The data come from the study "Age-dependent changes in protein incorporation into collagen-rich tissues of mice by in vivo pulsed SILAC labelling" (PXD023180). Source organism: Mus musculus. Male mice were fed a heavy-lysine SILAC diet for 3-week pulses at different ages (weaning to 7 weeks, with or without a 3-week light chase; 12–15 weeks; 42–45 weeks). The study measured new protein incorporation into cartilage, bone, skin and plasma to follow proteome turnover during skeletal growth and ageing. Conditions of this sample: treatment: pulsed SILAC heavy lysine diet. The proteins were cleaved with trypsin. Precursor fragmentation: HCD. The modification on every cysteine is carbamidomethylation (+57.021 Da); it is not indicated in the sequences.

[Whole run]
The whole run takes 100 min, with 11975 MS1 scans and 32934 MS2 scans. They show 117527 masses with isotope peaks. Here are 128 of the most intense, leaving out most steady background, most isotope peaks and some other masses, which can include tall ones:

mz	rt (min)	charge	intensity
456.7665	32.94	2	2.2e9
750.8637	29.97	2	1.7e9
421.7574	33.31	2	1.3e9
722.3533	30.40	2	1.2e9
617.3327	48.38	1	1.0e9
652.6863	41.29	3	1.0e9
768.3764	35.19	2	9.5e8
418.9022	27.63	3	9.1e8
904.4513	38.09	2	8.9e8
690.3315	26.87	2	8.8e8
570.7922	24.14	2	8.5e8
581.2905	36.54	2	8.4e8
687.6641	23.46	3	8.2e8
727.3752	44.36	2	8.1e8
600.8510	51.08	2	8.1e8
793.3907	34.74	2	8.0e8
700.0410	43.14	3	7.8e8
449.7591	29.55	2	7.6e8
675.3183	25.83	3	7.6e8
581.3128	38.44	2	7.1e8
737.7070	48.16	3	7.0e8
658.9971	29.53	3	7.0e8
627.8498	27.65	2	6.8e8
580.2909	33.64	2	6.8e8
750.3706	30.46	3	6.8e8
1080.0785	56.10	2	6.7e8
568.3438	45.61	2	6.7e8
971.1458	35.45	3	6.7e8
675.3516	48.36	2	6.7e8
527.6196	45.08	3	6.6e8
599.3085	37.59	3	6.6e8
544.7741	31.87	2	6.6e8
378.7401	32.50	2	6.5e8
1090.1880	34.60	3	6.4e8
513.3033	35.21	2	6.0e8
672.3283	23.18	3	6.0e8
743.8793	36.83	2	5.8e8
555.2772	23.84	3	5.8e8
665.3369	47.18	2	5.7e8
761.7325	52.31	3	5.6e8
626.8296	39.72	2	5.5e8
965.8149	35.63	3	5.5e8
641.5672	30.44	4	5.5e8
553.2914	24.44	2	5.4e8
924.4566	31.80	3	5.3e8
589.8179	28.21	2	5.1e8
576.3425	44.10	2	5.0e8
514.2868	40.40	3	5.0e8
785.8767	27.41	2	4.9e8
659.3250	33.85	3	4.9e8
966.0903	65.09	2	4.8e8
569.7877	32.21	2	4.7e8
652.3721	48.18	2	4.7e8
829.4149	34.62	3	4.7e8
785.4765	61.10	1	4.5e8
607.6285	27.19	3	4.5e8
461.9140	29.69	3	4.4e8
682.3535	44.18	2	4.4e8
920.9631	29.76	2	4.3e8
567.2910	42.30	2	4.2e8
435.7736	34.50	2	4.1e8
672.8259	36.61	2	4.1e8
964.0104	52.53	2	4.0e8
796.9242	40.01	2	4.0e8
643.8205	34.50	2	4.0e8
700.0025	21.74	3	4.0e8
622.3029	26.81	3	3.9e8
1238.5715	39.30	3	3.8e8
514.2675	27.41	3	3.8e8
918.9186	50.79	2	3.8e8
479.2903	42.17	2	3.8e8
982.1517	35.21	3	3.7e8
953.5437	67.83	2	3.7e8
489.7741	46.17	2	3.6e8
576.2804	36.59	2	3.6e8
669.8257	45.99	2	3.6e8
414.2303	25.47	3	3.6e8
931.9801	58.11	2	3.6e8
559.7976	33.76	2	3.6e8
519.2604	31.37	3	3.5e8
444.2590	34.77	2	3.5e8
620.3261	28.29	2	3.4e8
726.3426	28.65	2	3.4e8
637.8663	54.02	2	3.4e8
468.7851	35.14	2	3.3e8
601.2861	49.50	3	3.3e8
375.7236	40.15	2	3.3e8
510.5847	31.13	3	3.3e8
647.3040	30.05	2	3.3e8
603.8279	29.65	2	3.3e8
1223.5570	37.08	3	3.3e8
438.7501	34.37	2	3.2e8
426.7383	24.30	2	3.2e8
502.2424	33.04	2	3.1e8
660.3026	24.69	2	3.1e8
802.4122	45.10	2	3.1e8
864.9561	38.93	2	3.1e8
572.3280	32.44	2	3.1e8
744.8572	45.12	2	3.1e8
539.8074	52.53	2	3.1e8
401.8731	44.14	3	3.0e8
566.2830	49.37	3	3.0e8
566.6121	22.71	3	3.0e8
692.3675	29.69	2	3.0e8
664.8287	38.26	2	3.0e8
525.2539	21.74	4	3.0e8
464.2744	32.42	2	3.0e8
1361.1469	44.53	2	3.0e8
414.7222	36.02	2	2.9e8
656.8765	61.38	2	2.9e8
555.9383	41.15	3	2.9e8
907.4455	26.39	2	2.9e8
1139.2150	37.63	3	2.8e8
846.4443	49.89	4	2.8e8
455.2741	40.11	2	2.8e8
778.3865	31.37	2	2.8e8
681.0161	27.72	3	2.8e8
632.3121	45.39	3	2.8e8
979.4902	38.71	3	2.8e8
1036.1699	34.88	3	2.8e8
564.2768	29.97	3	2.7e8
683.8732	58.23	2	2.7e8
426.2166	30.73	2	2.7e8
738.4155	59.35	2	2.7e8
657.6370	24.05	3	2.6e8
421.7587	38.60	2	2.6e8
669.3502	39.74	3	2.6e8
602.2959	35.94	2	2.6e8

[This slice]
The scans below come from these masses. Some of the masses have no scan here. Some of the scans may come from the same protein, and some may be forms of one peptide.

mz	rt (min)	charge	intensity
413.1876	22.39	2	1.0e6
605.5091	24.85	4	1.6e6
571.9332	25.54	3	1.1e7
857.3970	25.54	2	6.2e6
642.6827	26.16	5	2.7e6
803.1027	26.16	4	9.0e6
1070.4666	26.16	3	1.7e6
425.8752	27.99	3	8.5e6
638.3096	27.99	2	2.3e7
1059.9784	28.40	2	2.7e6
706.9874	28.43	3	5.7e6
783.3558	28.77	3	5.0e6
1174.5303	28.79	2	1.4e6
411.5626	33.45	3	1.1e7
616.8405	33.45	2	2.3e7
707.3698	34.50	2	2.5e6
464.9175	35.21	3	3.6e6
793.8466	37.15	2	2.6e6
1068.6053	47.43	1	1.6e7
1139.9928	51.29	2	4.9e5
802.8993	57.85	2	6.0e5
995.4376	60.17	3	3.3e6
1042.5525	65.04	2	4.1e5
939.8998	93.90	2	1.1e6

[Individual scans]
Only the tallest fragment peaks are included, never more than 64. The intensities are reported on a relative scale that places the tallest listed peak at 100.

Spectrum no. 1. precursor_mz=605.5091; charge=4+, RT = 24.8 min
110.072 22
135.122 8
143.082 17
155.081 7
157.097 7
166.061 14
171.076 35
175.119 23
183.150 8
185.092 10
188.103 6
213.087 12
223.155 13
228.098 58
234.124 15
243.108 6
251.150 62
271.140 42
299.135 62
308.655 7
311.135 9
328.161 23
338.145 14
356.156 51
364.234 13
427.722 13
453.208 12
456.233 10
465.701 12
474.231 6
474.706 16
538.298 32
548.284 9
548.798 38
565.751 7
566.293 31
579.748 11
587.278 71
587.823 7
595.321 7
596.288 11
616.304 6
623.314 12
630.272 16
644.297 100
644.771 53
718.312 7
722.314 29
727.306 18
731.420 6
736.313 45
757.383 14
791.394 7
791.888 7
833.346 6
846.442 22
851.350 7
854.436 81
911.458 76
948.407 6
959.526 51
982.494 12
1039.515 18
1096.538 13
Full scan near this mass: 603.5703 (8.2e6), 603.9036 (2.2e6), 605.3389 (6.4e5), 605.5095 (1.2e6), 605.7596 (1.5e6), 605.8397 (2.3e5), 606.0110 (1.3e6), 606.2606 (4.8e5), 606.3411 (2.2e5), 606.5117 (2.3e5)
Ion assignments:
- y8, 851.350
- y9 +P, 948.407
- y9 2+, 474.706
- b10 2+, 579.748
- y7-H2O, 718.312
- y8-H2O, 833.346
- y9-H2O 2+, 465.701
- b13-H2O 2+, 727.306
- imm H, 110.072
Peptide matches:
1. CDNCRRPGAAEPSPDGTTGHTY - uncertain
Protein: Fibronectin (Fn1, P11276), if the peptide is right

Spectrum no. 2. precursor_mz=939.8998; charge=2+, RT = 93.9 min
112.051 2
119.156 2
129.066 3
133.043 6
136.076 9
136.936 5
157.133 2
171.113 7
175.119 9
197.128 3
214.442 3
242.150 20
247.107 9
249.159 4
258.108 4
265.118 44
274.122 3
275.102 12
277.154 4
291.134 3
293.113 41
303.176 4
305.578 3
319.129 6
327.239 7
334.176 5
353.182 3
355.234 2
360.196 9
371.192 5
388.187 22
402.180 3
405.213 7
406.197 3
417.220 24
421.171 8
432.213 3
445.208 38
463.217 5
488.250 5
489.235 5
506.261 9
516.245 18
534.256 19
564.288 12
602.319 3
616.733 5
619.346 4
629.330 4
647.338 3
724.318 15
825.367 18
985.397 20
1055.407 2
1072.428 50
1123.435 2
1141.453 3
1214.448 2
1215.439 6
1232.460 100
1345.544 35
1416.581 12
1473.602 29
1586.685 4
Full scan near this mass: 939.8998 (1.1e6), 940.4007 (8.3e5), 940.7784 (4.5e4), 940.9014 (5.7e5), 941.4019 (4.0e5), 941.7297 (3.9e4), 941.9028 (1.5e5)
Ion assignments:
- y1 +R, 175.119
- y2 +Q, 303.176
- y3 +G, 360.196
- y4 +G, 417.220
- y5 +F, 564.288
- y6 +C, 724.318
- y7 +T, 825.367
- y8 +C, 985.397
- y9 +S, 1072.428
- y10 +C, 1232.460
- y10 2+, 616.733
- y11 +I, 1345.544
- y12 +A, 1416.581
- y13 +G, 1473.602
- y14 +L, 1586.685
- b2 +EY, 293.113
- b3 +L, 406.197
- b4 +G, 463.217
- b5 +A, 534.256
- b6 +I, 647.338
- y9-NH3, 1055.407
- y10-H2O, 1214.448
- y10-NH3, 1215.439
- b2-H2O, 275.102
- b3-H2O, 388.187
- b4-H2O, 445.208
- b5-H2O, 516.245
- b6-H2O, 629.330
- a2, 265.118
- a5, 506.261
- a6, 619.346
- int GA, 129.066
- int LG, 171.113
- int LGA, 242.150
- int YL-CO, 249.159
- int IC, 274.122
- int YL, 277.154
- int YLG, 334.176
- int LGAI, 355.234
- int GAIC, 402.180
- int YLGA, 405.213
- imm C(cam), 133.043
- imm Y, 136.076
Peptide matches:
1. EYLGAICSCTCFGGQR - secure
Protein: Fibronectin (Fn1, P11276)

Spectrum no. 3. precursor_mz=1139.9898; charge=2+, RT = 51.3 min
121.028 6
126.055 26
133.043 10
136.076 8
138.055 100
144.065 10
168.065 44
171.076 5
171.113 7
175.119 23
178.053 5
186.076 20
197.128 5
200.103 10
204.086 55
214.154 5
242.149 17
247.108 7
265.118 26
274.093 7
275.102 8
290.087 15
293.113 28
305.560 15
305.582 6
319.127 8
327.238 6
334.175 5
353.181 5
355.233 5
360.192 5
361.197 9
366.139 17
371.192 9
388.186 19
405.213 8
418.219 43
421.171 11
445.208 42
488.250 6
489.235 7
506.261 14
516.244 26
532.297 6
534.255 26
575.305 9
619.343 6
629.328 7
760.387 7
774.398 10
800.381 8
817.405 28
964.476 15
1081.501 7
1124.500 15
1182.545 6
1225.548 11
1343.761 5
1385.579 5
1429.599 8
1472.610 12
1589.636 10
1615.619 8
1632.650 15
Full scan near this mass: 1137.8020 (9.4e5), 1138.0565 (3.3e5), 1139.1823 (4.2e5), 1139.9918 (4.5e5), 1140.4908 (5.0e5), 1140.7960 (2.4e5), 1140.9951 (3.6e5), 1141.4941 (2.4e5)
Compared with scan 2, the neutral mass is about 400.18 Da heavier. Shared peaks include that scan's b2, b5 and y1. Shifted by that mass: scan 2's y3 to 760.387 (y6 here), y4 to 817.405 (y7 here), y5 to 964.476 (y8 here), y6 to 1124.500 (y9 here), y7 to 1225.548 (y10 here).
Ion assignments:
- y1 +R, 175.119
- y2 +W, 361.197
- y3 +G, 418.219
- y4 +R[Deamidated], 575.305
- y6 +GQ, 760.387
- y7 +G, 817.405
- y8 +F, 964.476
- y9 +C, 1124.500
- y10 +T, 1225.548
- y11 +C, 1385.579
- y12 +S, 1472.610
- y13 +C, 1632.650
- b2 +EY, 293.113
- b5 +LGA, 534.255
- y7-NH3, 800.381
- y13-NH3, 1615.619
- b2-H2O, 275.102
- b3-H2O, 388.186
- b4-H2O, 445.208
- b5-H2O, 516.244
- b6-H2O, 629.328
- a2, 265.118
- a5, 506.261
- int LG, 171.113
- int LGA, 242.149
- int YLG, 334.175
- int LGAI, 355.233
- int YLGA, 405.213
- imm C(cam), 133.043
- imm Y, 136.076
Peptide matches:
1. EYLGAICSCTCFGGQR[Deamidated]GWR - probable
Protein: Fibronectin (Fn1, P11276)

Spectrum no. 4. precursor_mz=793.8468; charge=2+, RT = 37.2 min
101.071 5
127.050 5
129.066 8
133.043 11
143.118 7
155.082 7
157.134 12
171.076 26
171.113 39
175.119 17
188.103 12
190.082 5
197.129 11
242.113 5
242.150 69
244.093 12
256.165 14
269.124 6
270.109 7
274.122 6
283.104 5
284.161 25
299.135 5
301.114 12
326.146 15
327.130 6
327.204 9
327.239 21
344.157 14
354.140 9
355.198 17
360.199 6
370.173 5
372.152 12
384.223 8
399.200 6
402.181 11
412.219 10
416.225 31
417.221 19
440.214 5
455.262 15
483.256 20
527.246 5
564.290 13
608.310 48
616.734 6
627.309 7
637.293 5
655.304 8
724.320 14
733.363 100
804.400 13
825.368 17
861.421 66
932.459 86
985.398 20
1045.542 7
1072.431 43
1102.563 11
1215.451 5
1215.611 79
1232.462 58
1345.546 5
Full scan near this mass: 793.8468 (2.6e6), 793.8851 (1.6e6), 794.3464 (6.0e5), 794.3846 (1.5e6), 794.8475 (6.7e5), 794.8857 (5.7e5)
Against scan 2, the neutral mass is about 292.11 Da lighter. The peaks in common include scan 2's y5, y6, y7, y8, y9, y10, y10 2+ and y11. Moved by the same mass: that scan's b4 to 171.113 (b2 here), b5 to 242.150 (b3 here).
Ion assignments:
- y1 +R, 175.119
- y3 +GQ, 360.199
- y4 +G, 417.221
- y5 +F, 564.290
- y6 +C, 724.320
- y7 +T, 825.368
- y8 +C, 985.398
- y9 +S, 1072.431
- y10 +C, 1232.462
- y10 2+, 616.734
- y11 +I, 1345.546
- b2 +LG, 171.113
- b3 +A, 242.150
- a2, 143.118
- int GAIC, 402.181
- imm Q, 101.071
- imm C(cam), 133.043
Peptide matches:
1. LGAICSCTCFGGQR - secure
Protein: Fibronectin (Fn1, P11276)

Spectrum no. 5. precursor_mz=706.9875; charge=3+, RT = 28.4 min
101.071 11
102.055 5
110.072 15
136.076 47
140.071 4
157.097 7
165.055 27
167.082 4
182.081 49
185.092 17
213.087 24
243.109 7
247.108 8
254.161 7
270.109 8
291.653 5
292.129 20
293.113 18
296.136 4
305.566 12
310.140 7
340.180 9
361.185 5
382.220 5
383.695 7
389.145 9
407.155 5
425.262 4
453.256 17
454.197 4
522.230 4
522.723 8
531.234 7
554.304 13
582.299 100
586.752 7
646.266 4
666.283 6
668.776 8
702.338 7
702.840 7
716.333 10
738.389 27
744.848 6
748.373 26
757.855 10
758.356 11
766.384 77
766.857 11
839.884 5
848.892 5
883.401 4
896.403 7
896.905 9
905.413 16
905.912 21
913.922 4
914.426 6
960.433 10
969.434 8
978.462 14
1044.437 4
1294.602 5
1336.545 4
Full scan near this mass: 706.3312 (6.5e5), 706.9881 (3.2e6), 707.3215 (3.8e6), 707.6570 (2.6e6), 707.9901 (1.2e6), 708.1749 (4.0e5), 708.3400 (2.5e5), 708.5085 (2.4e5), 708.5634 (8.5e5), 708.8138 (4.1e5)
Ion assignments:
- y1 +Y, 182.081
- y2 +Q, 310.140
- b2 +RP, 254.161
- b4 +GA, 382.220
- b5 +A, 453.256
- b6 +E, 582.299
- b6 2+, 291.653
- b7 2+ +P, 340.180
- b8 +S, 766.384
- b8 2+, 383.695
- b10 +PD, 978.462
- b14, 1294.602
- b15 2+ +H, 716.333
- b16 2+ +T, 766.857
- b18 2+ +YN, 905.413
- b19 2+ +Q, 969.434
- y2-H2O, 292.129
- y2-NH3, 293.113
- y3-NH3, 407.155
- y12-NH3, 1336.545
- y12-NH3 2+, 668.776
- b8-H2O, 748.373
- b16-H2O 2+, 757.855
- b17-NH3 2+, 839.884
- b18-H2O 2+, 896.403
- b18-NH3 2+, 896.905
- b19-H2O 2+, 960.433
- a5, 425.262
- a6, 554.304
- a8, 738.389
- int PS-CO, 157.097
- int PS-H2O, 167.082
- int PS, 185.092
- int PD, 213.087
- int NQ, 243.109
- int PDG, 270.109
- int TGH, 296.136
- int PSPDG, 454.197
- imm Q, 101.071
- imm E, 102.055
- imm H, 110.072
- imm Y, 136.076
- b16-H2O 2+ isotope, 758.356
- b18 2+ isotope, 905.912
Peptide matches:
1. RPGAAEPSPDGTTGHTYNQY - secure
Protein: Fibronectin (Fn1, P11276)

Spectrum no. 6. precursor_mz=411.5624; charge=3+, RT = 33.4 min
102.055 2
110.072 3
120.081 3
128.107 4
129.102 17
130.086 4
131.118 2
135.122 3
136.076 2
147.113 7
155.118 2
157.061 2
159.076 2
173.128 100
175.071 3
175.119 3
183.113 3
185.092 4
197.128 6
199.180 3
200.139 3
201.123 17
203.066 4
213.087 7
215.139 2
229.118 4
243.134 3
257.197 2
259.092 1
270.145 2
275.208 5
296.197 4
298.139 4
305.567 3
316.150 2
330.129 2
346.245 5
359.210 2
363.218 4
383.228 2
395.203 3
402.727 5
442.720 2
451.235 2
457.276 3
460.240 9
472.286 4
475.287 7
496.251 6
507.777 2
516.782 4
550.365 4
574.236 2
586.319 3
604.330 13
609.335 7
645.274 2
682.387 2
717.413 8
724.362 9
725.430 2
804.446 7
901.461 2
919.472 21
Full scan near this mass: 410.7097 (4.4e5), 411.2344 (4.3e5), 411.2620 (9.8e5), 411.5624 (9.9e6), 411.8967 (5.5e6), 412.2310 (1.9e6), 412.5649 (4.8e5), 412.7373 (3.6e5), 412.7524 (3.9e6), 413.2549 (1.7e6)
Ion assignments:
- y5, 604.330
- y6 +L, 717.413
- y6 2+, 359.210
- y7 +S, 804.446
- y7 2+, 402.727
- y8 +D, 919.472
- y8 2+, 460.240
- y9 2+ +L, 516.782
- b2 +TV, 201.123
- y5-H2O, 586.319
- y8-H2O, 901.461
- y8-H2O 2+, 451.235
- y9-H2O 2+, 507.777
- b2-H2O, 183.113
- b3-H2O, 296.197
- a2, 173.128
- int TG, 159.076
- int DS-CO, 175.071
- int DS, 203.066
- int LD, 229.118
- int LDS-H2O, 298.139
- int LDS, 316.150
- imm H, 110.072
Peptide matches:
1. TVLDSLQHTGR[Label:13C(6)] - secure
Protein: T-cell surface glycoprotein YE1/48 (Klra1, P20937)

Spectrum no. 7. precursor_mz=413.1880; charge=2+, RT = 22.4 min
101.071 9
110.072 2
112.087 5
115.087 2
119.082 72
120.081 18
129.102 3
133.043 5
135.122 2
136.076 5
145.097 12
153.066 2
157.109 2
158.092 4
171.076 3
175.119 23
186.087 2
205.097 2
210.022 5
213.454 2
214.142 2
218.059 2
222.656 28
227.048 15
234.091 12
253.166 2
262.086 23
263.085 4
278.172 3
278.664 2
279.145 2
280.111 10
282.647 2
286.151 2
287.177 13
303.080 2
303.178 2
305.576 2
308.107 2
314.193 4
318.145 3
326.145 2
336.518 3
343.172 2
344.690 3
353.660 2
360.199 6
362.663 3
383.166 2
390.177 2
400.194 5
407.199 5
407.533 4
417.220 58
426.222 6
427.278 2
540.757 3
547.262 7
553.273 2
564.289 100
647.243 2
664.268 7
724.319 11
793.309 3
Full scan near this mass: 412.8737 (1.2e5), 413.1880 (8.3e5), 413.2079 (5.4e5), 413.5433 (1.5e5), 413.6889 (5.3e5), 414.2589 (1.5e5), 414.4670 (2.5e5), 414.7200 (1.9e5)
Compared with scan 4, this peptide measures about 761.32 Da lighter. Shared peaks include scan 4's y1, y3, y4, y5 and y6.
Ion assignments:
- y1 +R, 175.119
- y2 +Q, 303.178
- y3 +G, 360.199
- y4 +G, 417.220
- y5 +F, 564.289
- y5 2+, 282.647
- y6 +C, 724.319
- y6 2+, 362.663
- b2 +TC, 262.086
- y1-H2O, 157.109
- y1-NH3, 158.092
- y2-NH3, 286.151
- y3-NH3, 343.172
- y4-NH3, 400.194
- y5-NH3, 547.262
- a2, 234.091
- int GQ, 186.087
- int FG, 205.097
- int CF-CO, 280.111
- int CF, 308.107
- int FGGQ, 390.177
- imm Q, 101.071
- imm R-NH3, 112.087
- imm F, 120.081
- imm C(cam), 133.043
Peptide matches:
1. TCFGGQR - secure
Protein: Fibronectin (Fn1, P11276)

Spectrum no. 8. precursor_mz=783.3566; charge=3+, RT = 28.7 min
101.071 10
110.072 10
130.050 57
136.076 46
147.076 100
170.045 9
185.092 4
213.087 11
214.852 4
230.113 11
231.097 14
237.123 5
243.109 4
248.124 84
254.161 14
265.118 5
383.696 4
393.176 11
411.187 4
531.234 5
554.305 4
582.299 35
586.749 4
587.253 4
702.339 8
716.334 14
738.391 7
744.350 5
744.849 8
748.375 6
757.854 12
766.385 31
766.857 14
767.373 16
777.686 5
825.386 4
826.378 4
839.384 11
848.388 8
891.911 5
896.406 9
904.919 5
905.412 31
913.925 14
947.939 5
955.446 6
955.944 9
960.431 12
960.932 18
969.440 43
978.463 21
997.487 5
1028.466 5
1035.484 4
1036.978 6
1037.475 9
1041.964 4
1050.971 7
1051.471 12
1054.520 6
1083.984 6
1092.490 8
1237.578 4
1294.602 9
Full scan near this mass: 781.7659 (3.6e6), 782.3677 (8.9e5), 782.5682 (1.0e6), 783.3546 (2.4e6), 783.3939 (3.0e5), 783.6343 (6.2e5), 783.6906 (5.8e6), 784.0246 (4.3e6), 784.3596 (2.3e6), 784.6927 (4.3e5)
Against scan 5, this peptide measures about 229.11 Da heavier. The peaks in common include that scan's b8, b8 2+, b10, b14, b15 2+, b16 2+, b18 2+ and b19 2+. Shifted by that mass: scan 5's y1 to 411.187 (y3 here).
Ion assignments:
- y1 +Q, 147.076
- y2 +T, 248.124
- y3 +Y, 411.187
- b2 +RP, 254.161
- b6, 582.299
- b8 +PS, 766.385
- b8 2+, 383.696
- b10 +PD, 978.463
- b11 +G, 1035.484
- b13 +TT, 1237.578
- b14 +G, 1294.602
- b15 2+ +H, 716.334
- b16 2+ +T, 766.857
- b17 2+ +Y, 848.388
- b18 2+ +N, 905.412
- b19 2+ +Q, 969.440
- b20 2+ +Y, 1050.971
- y1-NH3, 130.050
- y2-H2O, 230.113
- y2-NH3, 231.097
- y3-H2O, 393.176
- b8-H2O, 748.375
- b16-H2O 2+, 757.854
- b17-H2O 2+, 839.384
- b18-H2O 2+, 896.406
- b19-H2O 2+, 960.431
- b19-NH3 2+, 960.932
- b20-H2O 2+, 1041.964
- b21-H2O 2+, 1092.490
- a6, 554.305
- a8, 738.391
- parent-NH3 3+, 777.686
- int PS, 185.092
- int PD, 213.087
- int TY-CO, 237.123
- int NQ, 243.109
- int TY, 265.118
- imm Q, 101.071
- imm H, 110.072
- imm Y, 136.076
- b20 2+ isotope, 1051.471
Peptide matches:
1. RPGAAEPSPDGTTGHTYNQYTQ - secure
Protein: Fibronectin (Fn1, P11276)

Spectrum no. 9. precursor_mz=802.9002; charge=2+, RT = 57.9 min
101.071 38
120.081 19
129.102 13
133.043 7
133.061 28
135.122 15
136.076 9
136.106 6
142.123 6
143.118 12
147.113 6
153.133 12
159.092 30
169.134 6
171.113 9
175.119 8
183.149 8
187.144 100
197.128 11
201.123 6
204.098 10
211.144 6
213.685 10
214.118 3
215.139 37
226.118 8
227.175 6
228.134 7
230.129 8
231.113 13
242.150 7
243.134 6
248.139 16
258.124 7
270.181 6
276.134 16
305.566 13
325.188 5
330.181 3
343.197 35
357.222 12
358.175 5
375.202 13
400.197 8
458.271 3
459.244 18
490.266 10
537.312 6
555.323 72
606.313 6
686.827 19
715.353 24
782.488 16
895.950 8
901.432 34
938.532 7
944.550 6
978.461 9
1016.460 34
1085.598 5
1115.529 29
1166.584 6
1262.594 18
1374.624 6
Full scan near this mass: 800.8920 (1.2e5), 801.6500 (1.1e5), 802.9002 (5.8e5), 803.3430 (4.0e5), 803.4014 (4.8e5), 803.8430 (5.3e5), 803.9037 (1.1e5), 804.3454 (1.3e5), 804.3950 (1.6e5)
Ion assignments:
- y1 +K[Label:13C(6)], 153.133
- y3 +GF, 357.222
- y4 +T, 458.271
- y5 +P, 555.323
- y6 +C, 715.353
- y7 +W, 901.432
- y8 +D, 1016.460
- y9 +V, 1115.529
- y10 +F, 1262.594
- b2 +TI, 215.139
- b3 +Q, 343.197
- b4 +F, 490.266
- y1-H2O, 135.122
- y1-NH3, 136.106
- y5-H2O, 537.312
- y11-H2O 2+, 686.827
- b2-H2O, 197.128
- b3-H2O, 325.188
- a2, 187.144
- int IQ, 242.150
- int QF-CO, 248.139
- int QF, 276.134
- int QFV, 375.202
- imm Q, 101.071
- imm F, 120.081
- imm C(cam), 133.043
- imm W, 159.092
Peptide matches:
1. TIQFVDWCPTGFK[Label:13C(6)] - secure
Protein: Tubulin alpha-1A chain (Tuba1a, P68369) (or a close relative)

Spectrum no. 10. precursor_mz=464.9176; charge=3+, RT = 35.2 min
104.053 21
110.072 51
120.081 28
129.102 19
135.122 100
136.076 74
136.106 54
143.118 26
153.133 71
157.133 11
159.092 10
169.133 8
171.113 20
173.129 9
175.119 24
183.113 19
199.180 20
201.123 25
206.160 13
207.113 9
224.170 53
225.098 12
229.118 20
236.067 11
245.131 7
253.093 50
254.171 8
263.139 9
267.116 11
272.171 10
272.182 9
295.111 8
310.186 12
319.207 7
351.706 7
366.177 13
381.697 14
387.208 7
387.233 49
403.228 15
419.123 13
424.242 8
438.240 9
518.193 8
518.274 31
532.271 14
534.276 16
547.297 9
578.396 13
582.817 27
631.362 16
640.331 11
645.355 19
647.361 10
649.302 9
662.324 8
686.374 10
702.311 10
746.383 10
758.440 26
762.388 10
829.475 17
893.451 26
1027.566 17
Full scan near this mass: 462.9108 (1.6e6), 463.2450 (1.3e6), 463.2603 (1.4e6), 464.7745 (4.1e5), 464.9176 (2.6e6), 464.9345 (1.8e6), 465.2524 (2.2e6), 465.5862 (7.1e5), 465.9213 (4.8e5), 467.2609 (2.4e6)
Ion assignments:
- y1 +K[Label:13C(6)], 153.133
- y2 +A, 224.170
- y3 +Y, 387.233
- y4 +M, 518.274
- y5 +L, 631.362
- y6 +D, 746.383
- y7 +F, 893.451
- y8 +K[Label:13C(6)], 1027.566
- y9 2+ +H, 582.817
- y10 2+ +D, 640.331
- b2 +LD, 229.118
- b3 +H, 366.177
- b5 +K[Label:13C(6)]F, 647.361
- b6 +D, 762.388
- b6 2+, 381.697
- b7 2+ +L, 438.240
- y1-H2O, 135.122
- y1-NH3, 136.106
- y2-H2O, 206.160
- a2, 201.123
- int DH-CO, 225.098
- int LM, 245.131
- int DH, 253.093
- int MY-CO, 267.116
- int HK[Label:13C(6)], 272.182
- int MY, 295.111
- int DHK[Label:13C(6)], 387.208
- int DHK[Label:13C(6)]F, 534.276
- imm M, 104.053
- imm H, 110.072
- imm F, 120.081
- imm Y, 136.076
Peptide matches:
1. LDHK[Label:13C(6)]FDLMYAK[Label:13C(6)] - secure
Protein: Tubulin alpha-1A chain (Tuba1a, P68369) (or a close relative)

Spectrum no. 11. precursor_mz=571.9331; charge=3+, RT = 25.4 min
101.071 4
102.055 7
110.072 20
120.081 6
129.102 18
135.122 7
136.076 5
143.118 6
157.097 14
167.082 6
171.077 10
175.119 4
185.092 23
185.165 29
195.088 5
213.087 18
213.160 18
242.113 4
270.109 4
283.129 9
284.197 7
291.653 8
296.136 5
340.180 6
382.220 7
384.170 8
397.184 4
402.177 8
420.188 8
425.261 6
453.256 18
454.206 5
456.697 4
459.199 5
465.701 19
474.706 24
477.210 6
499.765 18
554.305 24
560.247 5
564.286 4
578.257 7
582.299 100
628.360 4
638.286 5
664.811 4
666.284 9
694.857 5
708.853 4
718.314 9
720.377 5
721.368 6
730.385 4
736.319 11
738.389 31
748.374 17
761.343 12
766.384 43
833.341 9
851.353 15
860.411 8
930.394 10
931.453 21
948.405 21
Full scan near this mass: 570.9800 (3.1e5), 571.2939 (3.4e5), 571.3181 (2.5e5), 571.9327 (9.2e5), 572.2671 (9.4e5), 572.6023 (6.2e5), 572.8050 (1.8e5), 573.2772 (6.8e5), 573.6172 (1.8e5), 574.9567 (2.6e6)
Relative to scan 5, this peptide measures about 405.16 Da lighter. The peaks in common include scan 5's b4, b5, b6, b6 2+, b7 2+ and b8.
Ion assignments:
- y2 +TY, 283.129
- y3 +H, 420.188
- y4 +G, 477.210
- y5 +T, 578.257
- y7 +GT, 736.319
- y8 +D, 851.353
- y9 +P, 948.405
- y9 2+, 474.706
- b4, 382.220
- b5 +A, 453.256
- b6 +E, 582.299
- b6 2+, 291.653
- b7 2+ +P, 340.180
- b8 +S, 766.384
- y3-H2O, 402.177
- y4-H2O, 459.199
- y5-H2O, 560.247
- y7-H2O, 718.314
- y8-H2O, 833.341
- y9-H2O, 930.394
- y9-H2O 2+, 465.701
- b6-H2O, 564.286
- b8-H2O, 748.374
- a5, 425.261
- a6, 554.305
- a8, 738.389
- int PS-CO, 157.097
- int PS-H2O, 167.082
- int PS, 185.092
- int GH, 195.088
- int PD, 213.087
- int PDG, 270.109
- int TGH, 296.136
- int TTGH, 397.184
- imm E, 102.055
- imm H, 110.072
- imm Y, 136.076
Peptide matches:
1. RPGAAEPSPDGTTGHTY - secure
Protein: Fibronectin (Fn1, P11276)

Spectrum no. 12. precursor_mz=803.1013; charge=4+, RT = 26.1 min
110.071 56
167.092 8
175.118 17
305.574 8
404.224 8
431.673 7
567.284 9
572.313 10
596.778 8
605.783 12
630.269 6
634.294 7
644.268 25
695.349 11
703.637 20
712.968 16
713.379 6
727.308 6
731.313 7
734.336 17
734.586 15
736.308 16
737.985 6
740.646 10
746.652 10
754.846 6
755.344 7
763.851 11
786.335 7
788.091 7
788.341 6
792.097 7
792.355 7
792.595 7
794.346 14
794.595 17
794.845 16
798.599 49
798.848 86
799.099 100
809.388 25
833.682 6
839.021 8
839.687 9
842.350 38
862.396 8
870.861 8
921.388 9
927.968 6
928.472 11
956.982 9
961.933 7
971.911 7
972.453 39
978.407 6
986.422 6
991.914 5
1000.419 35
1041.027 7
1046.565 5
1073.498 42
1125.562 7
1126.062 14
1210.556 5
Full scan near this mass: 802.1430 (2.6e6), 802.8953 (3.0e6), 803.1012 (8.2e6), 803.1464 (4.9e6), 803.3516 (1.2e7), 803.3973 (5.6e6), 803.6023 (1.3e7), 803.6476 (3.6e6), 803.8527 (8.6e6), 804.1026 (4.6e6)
Ion assignments:
- y1 +R, 175.118
- y3 +TQ, 404.224
- y4 +Y, 567.284
- y5 +Q, 695.349
- y6 +N, 809.388
- y7 +Y, 972.453
- y8 +T, 1073.498
- y9 +H, 1210.556
- y9 2+, 605.783
- y10 2+ +G, 634.294
- y13 2+ +GTT, 763.851
- y17 2+, 961.933
- y26 4+, 734.336
- b6 2+, 431.673
- b11 2+, 644.268
- b13 2+ +PS, 736.308
- b15 2+ +PD, 842.350
- b16 2+ +G, 870.861
- b17 2+ +T, 921.388
- b18 2+ +T, 971.911
- b19 2+ +G, 1000.419
- b20 3+ +H, 712.968
- b21 3+ +T, 746.652
- b23 3+ +YN, 839.021
- y6-NH3, 792.355
- y9-H2O 2+, 596.778
- y13-H2O 2+, 754.846
- y13-NH3 2+, 755.344
- b13-H2O 2+, 727.308
- b19-NH3 2+, 991.914
- parent-H2O 4+, 798.599
- parent-NH3 4+, 798.848
- imm H, 110.071
- y26 4+ isotope, 734.586
- parent-NH3 4+ isotope, 799.099
Peptide matches:
1. CDNCRRPGAAEPSPDGTTGHTYNQYTQR - secure
Protein: Fibronectin (Fn1, P11276)

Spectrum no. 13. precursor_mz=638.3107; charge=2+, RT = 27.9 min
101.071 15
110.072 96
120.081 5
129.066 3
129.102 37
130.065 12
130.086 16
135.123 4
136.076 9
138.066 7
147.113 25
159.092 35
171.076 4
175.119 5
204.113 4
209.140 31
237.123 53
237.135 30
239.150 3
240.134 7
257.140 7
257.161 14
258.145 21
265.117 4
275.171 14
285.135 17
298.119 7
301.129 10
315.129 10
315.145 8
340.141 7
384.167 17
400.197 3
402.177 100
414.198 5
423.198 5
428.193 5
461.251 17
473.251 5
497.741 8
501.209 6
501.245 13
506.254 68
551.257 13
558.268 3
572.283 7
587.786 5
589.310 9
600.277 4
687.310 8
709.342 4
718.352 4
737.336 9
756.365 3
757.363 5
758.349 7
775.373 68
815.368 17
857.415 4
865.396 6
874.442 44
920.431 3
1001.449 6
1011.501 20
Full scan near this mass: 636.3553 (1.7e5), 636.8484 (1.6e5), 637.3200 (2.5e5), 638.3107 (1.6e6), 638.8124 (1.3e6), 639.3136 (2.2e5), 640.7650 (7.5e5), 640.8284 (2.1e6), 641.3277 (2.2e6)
Ion assignments:
- y1 +K, 147.113
- y2 +Q, 275.171
- y3 +W, 461.251
- y4 +Q, 589.310
- y5 +E, 718.352
- y6 +G, 775.373
- y7 +V, 874.442
- y8 +H, 1011.501
- y8 2+, 506.254
- y9 2+ +Y, 587.786
- b2 +TY, 265.117
- b3 +H, 402.177
- b4 +V, 501.245
- b5 +G, 558.268
- b6 +E, 687.310
- b7 +Q, 815.368
- b8 +W, 1001.449
- y1-H2O, 129.102
- y1-NH3, 130.086
- y2-H2O, 257.161
- y2-NH3, 258.145
- y4-NH3, 572.283
- y6-H2O, 757.363
- y6-NH3, 758.349
- y7-NH3, 857.415
- y8-NH3 2+, 497.741
- b3-H2O, 384.167
- a2, 237.123
- a4, 473.251
- int HV-CO, 209.140
- int HV, 237.135
- int YH, 301.129
- int GEQ, 315.129
- int QW, 315.145
- int YHV, 400.197
- int VGEQ, 414.198
- int HVGE, 423.198
- int GEQW, 501.209
- imm Q, 101.071
- imm H, 110.072
- imm Y, 136.076
- imm W, 159.092
Peptide matches:
1. TYHVGEQWQK - secure
Protein: Fibronectin (Fn1, P11276)

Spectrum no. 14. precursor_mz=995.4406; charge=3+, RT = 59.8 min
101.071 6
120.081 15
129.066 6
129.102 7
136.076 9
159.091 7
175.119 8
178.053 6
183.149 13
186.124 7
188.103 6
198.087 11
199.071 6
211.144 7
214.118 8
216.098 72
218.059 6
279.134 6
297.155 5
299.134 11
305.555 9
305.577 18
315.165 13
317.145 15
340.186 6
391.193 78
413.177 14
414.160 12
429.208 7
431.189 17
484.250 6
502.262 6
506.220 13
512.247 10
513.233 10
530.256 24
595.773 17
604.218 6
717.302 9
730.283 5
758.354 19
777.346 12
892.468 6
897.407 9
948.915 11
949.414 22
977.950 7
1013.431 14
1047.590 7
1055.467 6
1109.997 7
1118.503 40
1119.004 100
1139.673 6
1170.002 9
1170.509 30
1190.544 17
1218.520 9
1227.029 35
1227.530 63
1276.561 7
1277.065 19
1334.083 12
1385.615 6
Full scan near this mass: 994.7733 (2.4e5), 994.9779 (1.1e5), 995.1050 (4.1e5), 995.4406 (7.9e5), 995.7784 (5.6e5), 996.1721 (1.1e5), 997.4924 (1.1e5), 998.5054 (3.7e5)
Ion assignments:
- y1 +R, 175.119
- y19 2+, 1170.509
- y20 2+ +N, 1227.530
- y21 2+ +V, 1277.065
- y22 2+ +N, 1334.083
- b2 +TN, 216.098
- b3 +T, 317.145
- b4 +N, 431.189
- b5 +V, 530.256
- y12-NH3, 1385.615
- y13-H2O 2+, 758.354
- y20-H2O 2+, 1218.520
- b2-H2O, 198.087
- b2-NH3, 199.071
- b3-H2O, 299.134
- b4-H2O, 413.177
- b4-NH3, 414.160
- b5-H2O, 512.247
- b5-NH3, 513.233
- a2, 188.103
- a5, 502.262
- int TNV-H2O, 297.155
- int TNV, 315.165
- int PIE, 340.186
- int NTNV, 429.208
- imm Q, 101.071
- imm F, 120.081
Peptide matches:
1. TNTNVNCPIECFMP[Oxidation]LDVQADRDDSR at M+1 - uncertain
2. TNTNVNCPIECFM[Oxidation]PLDVQADRDDSR at M+1 - outside chance
3. TNTNVNCP[Oxidation]IECFMPLDVQADRDDSR at M+1 - outside chance
Protein: Fibronectin (Fn1, P11276)

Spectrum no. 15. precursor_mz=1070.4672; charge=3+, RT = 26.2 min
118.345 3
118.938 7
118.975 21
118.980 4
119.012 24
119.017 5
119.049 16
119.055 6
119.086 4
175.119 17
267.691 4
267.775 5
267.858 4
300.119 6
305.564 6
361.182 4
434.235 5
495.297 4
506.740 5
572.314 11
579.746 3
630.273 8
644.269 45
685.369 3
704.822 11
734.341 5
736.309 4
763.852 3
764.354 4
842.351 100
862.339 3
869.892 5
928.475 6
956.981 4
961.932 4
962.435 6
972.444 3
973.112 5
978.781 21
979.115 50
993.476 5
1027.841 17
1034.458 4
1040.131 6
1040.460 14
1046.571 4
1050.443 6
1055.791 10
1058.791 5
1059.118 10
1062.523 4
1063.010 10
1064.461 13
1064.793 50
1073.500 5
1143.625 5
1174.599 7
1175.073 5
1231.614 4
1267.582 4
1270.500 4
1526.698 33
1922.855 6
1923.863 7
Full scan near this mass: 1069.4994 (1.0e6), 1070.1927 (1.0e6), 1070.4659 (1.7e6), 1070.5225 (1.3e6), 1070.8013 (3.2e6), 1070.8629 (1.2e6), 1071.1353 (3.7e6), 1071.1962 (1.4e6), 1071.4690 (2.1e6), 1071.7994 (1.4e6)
The same neutral mass as scan 12, in a different charge state and at about the same time. The peaks in common include scan 12's b11 2+, b13 2+, b15 2+, y1, y7, y8, y13 2+ and y17 2+.
Ion assignments:
- y1 +R, 175.119
- y7, 972.444
- y8 +T, 1073.500
- y10 +GH, 1267.582
- y13 +GTT, 1526.698
- y13 2+, 763.852
- y15 2+ +PD, 869.892
- y17 +PS, 1922.855
- y17 2+, 961.932
- y26 3+, 978.781
- b6, 862.339
- b10 2+, 579.746
- b11 2+ +E, 644.269
- b13 2+ +PS, 736.309
- b15 2+ +PD, 842.351
- b11-NH3, 1270.500
- parent-H2O 3+, 1064.461
- parent-NH3 3+, 1064.793
- int SPD, 300.119
- y13 2+ isotope, 764.354
- y17 2+ isotope, 962.435
- y26 3+ isotope, 979.115
- y17 isotope, 1923.863
Peptide matches:
1. CDNCRRPGAAEPSPDGTTGHTYNQYTQR - probable
Protein: Fibronectin (Fn1, P11276)

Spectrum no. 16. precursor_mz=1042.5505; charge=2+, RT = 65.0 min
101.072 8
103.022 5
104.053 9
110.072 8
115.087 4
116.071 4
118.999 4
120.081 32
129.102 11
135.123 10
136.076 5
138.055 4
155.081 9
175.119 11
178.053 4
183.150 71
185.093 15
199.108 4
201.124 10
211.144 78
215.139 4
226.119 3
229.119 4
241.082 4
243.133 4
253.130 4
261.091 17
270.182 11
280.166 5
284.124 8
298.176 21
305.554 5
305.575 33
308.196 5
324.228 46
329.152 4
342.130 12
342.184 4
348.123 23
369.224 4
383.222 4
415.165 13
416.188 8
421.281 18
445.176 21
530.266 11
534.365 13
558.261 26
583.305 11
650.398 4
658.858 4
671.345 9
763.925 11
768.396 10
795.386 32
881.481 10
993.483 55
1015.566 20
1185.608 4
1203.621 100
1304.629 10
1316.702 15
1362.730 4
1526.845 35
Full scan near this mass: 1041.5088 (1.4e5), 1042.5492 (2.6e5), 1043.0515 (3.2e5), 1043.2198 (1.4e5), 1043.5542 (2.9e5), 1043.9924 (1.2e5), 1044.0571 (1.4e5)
Ion assignments:
- y3 +TEK[Label:13C(6)], 383.222
- y5 +AE, 583.305
- y7 +PD, 795.386
- y9 +PT, 993.483
- y11 +PL, 1203.621
- y12 +L, 1316.702
- y12 2+, 658.858
- y14 +PI, 1526.845
- y14 2+, 763.925
- b2 +ME, 261.091
- b3 +S, 348.123
- b4 +P, 445.176
- b5 +I, 558.261
- b7 +PI, 768.396
- b8 +L, 881.481
- y1-H2O, 135.123
- y11-H2O, 1185.608
- a5, 530.266
- int SPI-H2O, 280.166
- int PDA, 284.124
- int SPI, 298.176
- int PIP, 308.196
- int IPI, 324.228
- int PIPI, 421.281
- int PIPIL, 534.365
- imm M, 104.053
Peptide matches:
1. MESPIPILPLPTPDAETEK[Label:13C(6)] - secure
Protein: Septin-5 (Septin5, Q9Z2Q6)

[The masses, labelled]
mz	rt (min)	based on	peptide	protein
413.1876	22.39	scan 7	TCFGGQR	Fn1
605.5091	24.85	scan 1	CDNCRRPGAAEPSPDGTTGHTY (uncertain)	Fn1, if the peptide is right
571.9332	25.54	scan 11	RPGAAEPSPDGTTGHTY	Fn1
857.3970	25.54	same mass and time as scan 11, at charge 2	RPGAAEPSPDGTTGHTY	Fn1
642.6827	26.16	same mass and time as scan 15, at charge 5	CDNCRRPGAAEPSPDGTTGHTYNQYTQR	Fn1
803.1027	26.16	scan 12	CDNCRRPGAAEPSPDGTTGHTYNQYTQR	Fn1
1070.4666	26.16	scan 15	CDNCRRPGAAEPSPDGTTGHTYNQYTQR	Fn1
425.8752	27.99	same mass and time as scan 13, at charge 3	TYHVGEQWQK	Fn1
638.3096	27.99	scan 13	TYHVGEQWQK	Fn1
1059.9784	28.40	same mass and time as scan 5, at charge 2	RPGAAEPSPDGTTGHTYNQY	Fn1
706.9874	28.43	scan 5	RPGAAEPSPDGTTGHTYNQY	Fn1
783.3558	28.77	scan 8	RPGAAEPSPDGTTGHTYNQYTQ	Fn1
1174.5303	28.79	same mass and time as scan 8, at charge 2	RPGAAEPSPDGTTGHTYNQYTQ	Fn1
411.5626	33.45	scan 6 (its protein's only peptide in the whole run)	TVLDSLQHTGR[Label:13C(6)]	Klra1 (rests on one peptide)
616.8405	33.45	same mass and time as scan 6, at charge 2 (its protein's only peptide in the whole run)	TVLDSLQHTGR[Label:13C(6)]	Klra1 (rests on one peptide)
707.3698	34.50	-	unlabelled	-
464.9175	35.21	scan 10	LDHK[Label:13C(6)]FDLMYAK[Label:13C(6)]	Tuba1a (or a close relative)
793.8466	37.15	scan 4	LGAICSCTCFGGQR	Fn1
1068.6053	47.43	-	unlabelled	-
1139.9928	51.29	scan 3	EYLGAICSCTCFGGQR[Deamidated]GWR	Fn1
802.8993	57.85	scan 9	TIQFVDWCPTGFK[Label:13C(6)]	Tuba1a (or a close relative)
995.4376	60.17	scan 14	TNTNVNCPIECFMP[Oxidation]LDVQADRDDSR at M+1 (site uncertain)	Fn1
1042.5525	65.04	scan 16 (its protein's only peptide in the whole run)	MESPIPILPLPTPDAETEK[Label:13C(6)]	Septin5 (rests on one peptide)
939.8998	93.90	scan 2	EYLGAICSCTCFGGQR	Fn1

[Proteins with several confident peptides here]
- Scans 2, 3, 4, 5, 7, 8, 11, 12, 13, 14 and 15: 10 peptides of Fibronectin (Fn1, P11276). These scans cover residues 2391-2447 and 2452-2476 of its 2477 residues. Scan 1 may belong here too.
- Scans 9 and 10: 2 peptides of Tubulin alpha-1A chain (Tuba1a, P68369). These scans cover residues 340-352 and 391-401 of its 451 residues. Each could also come from a close relative.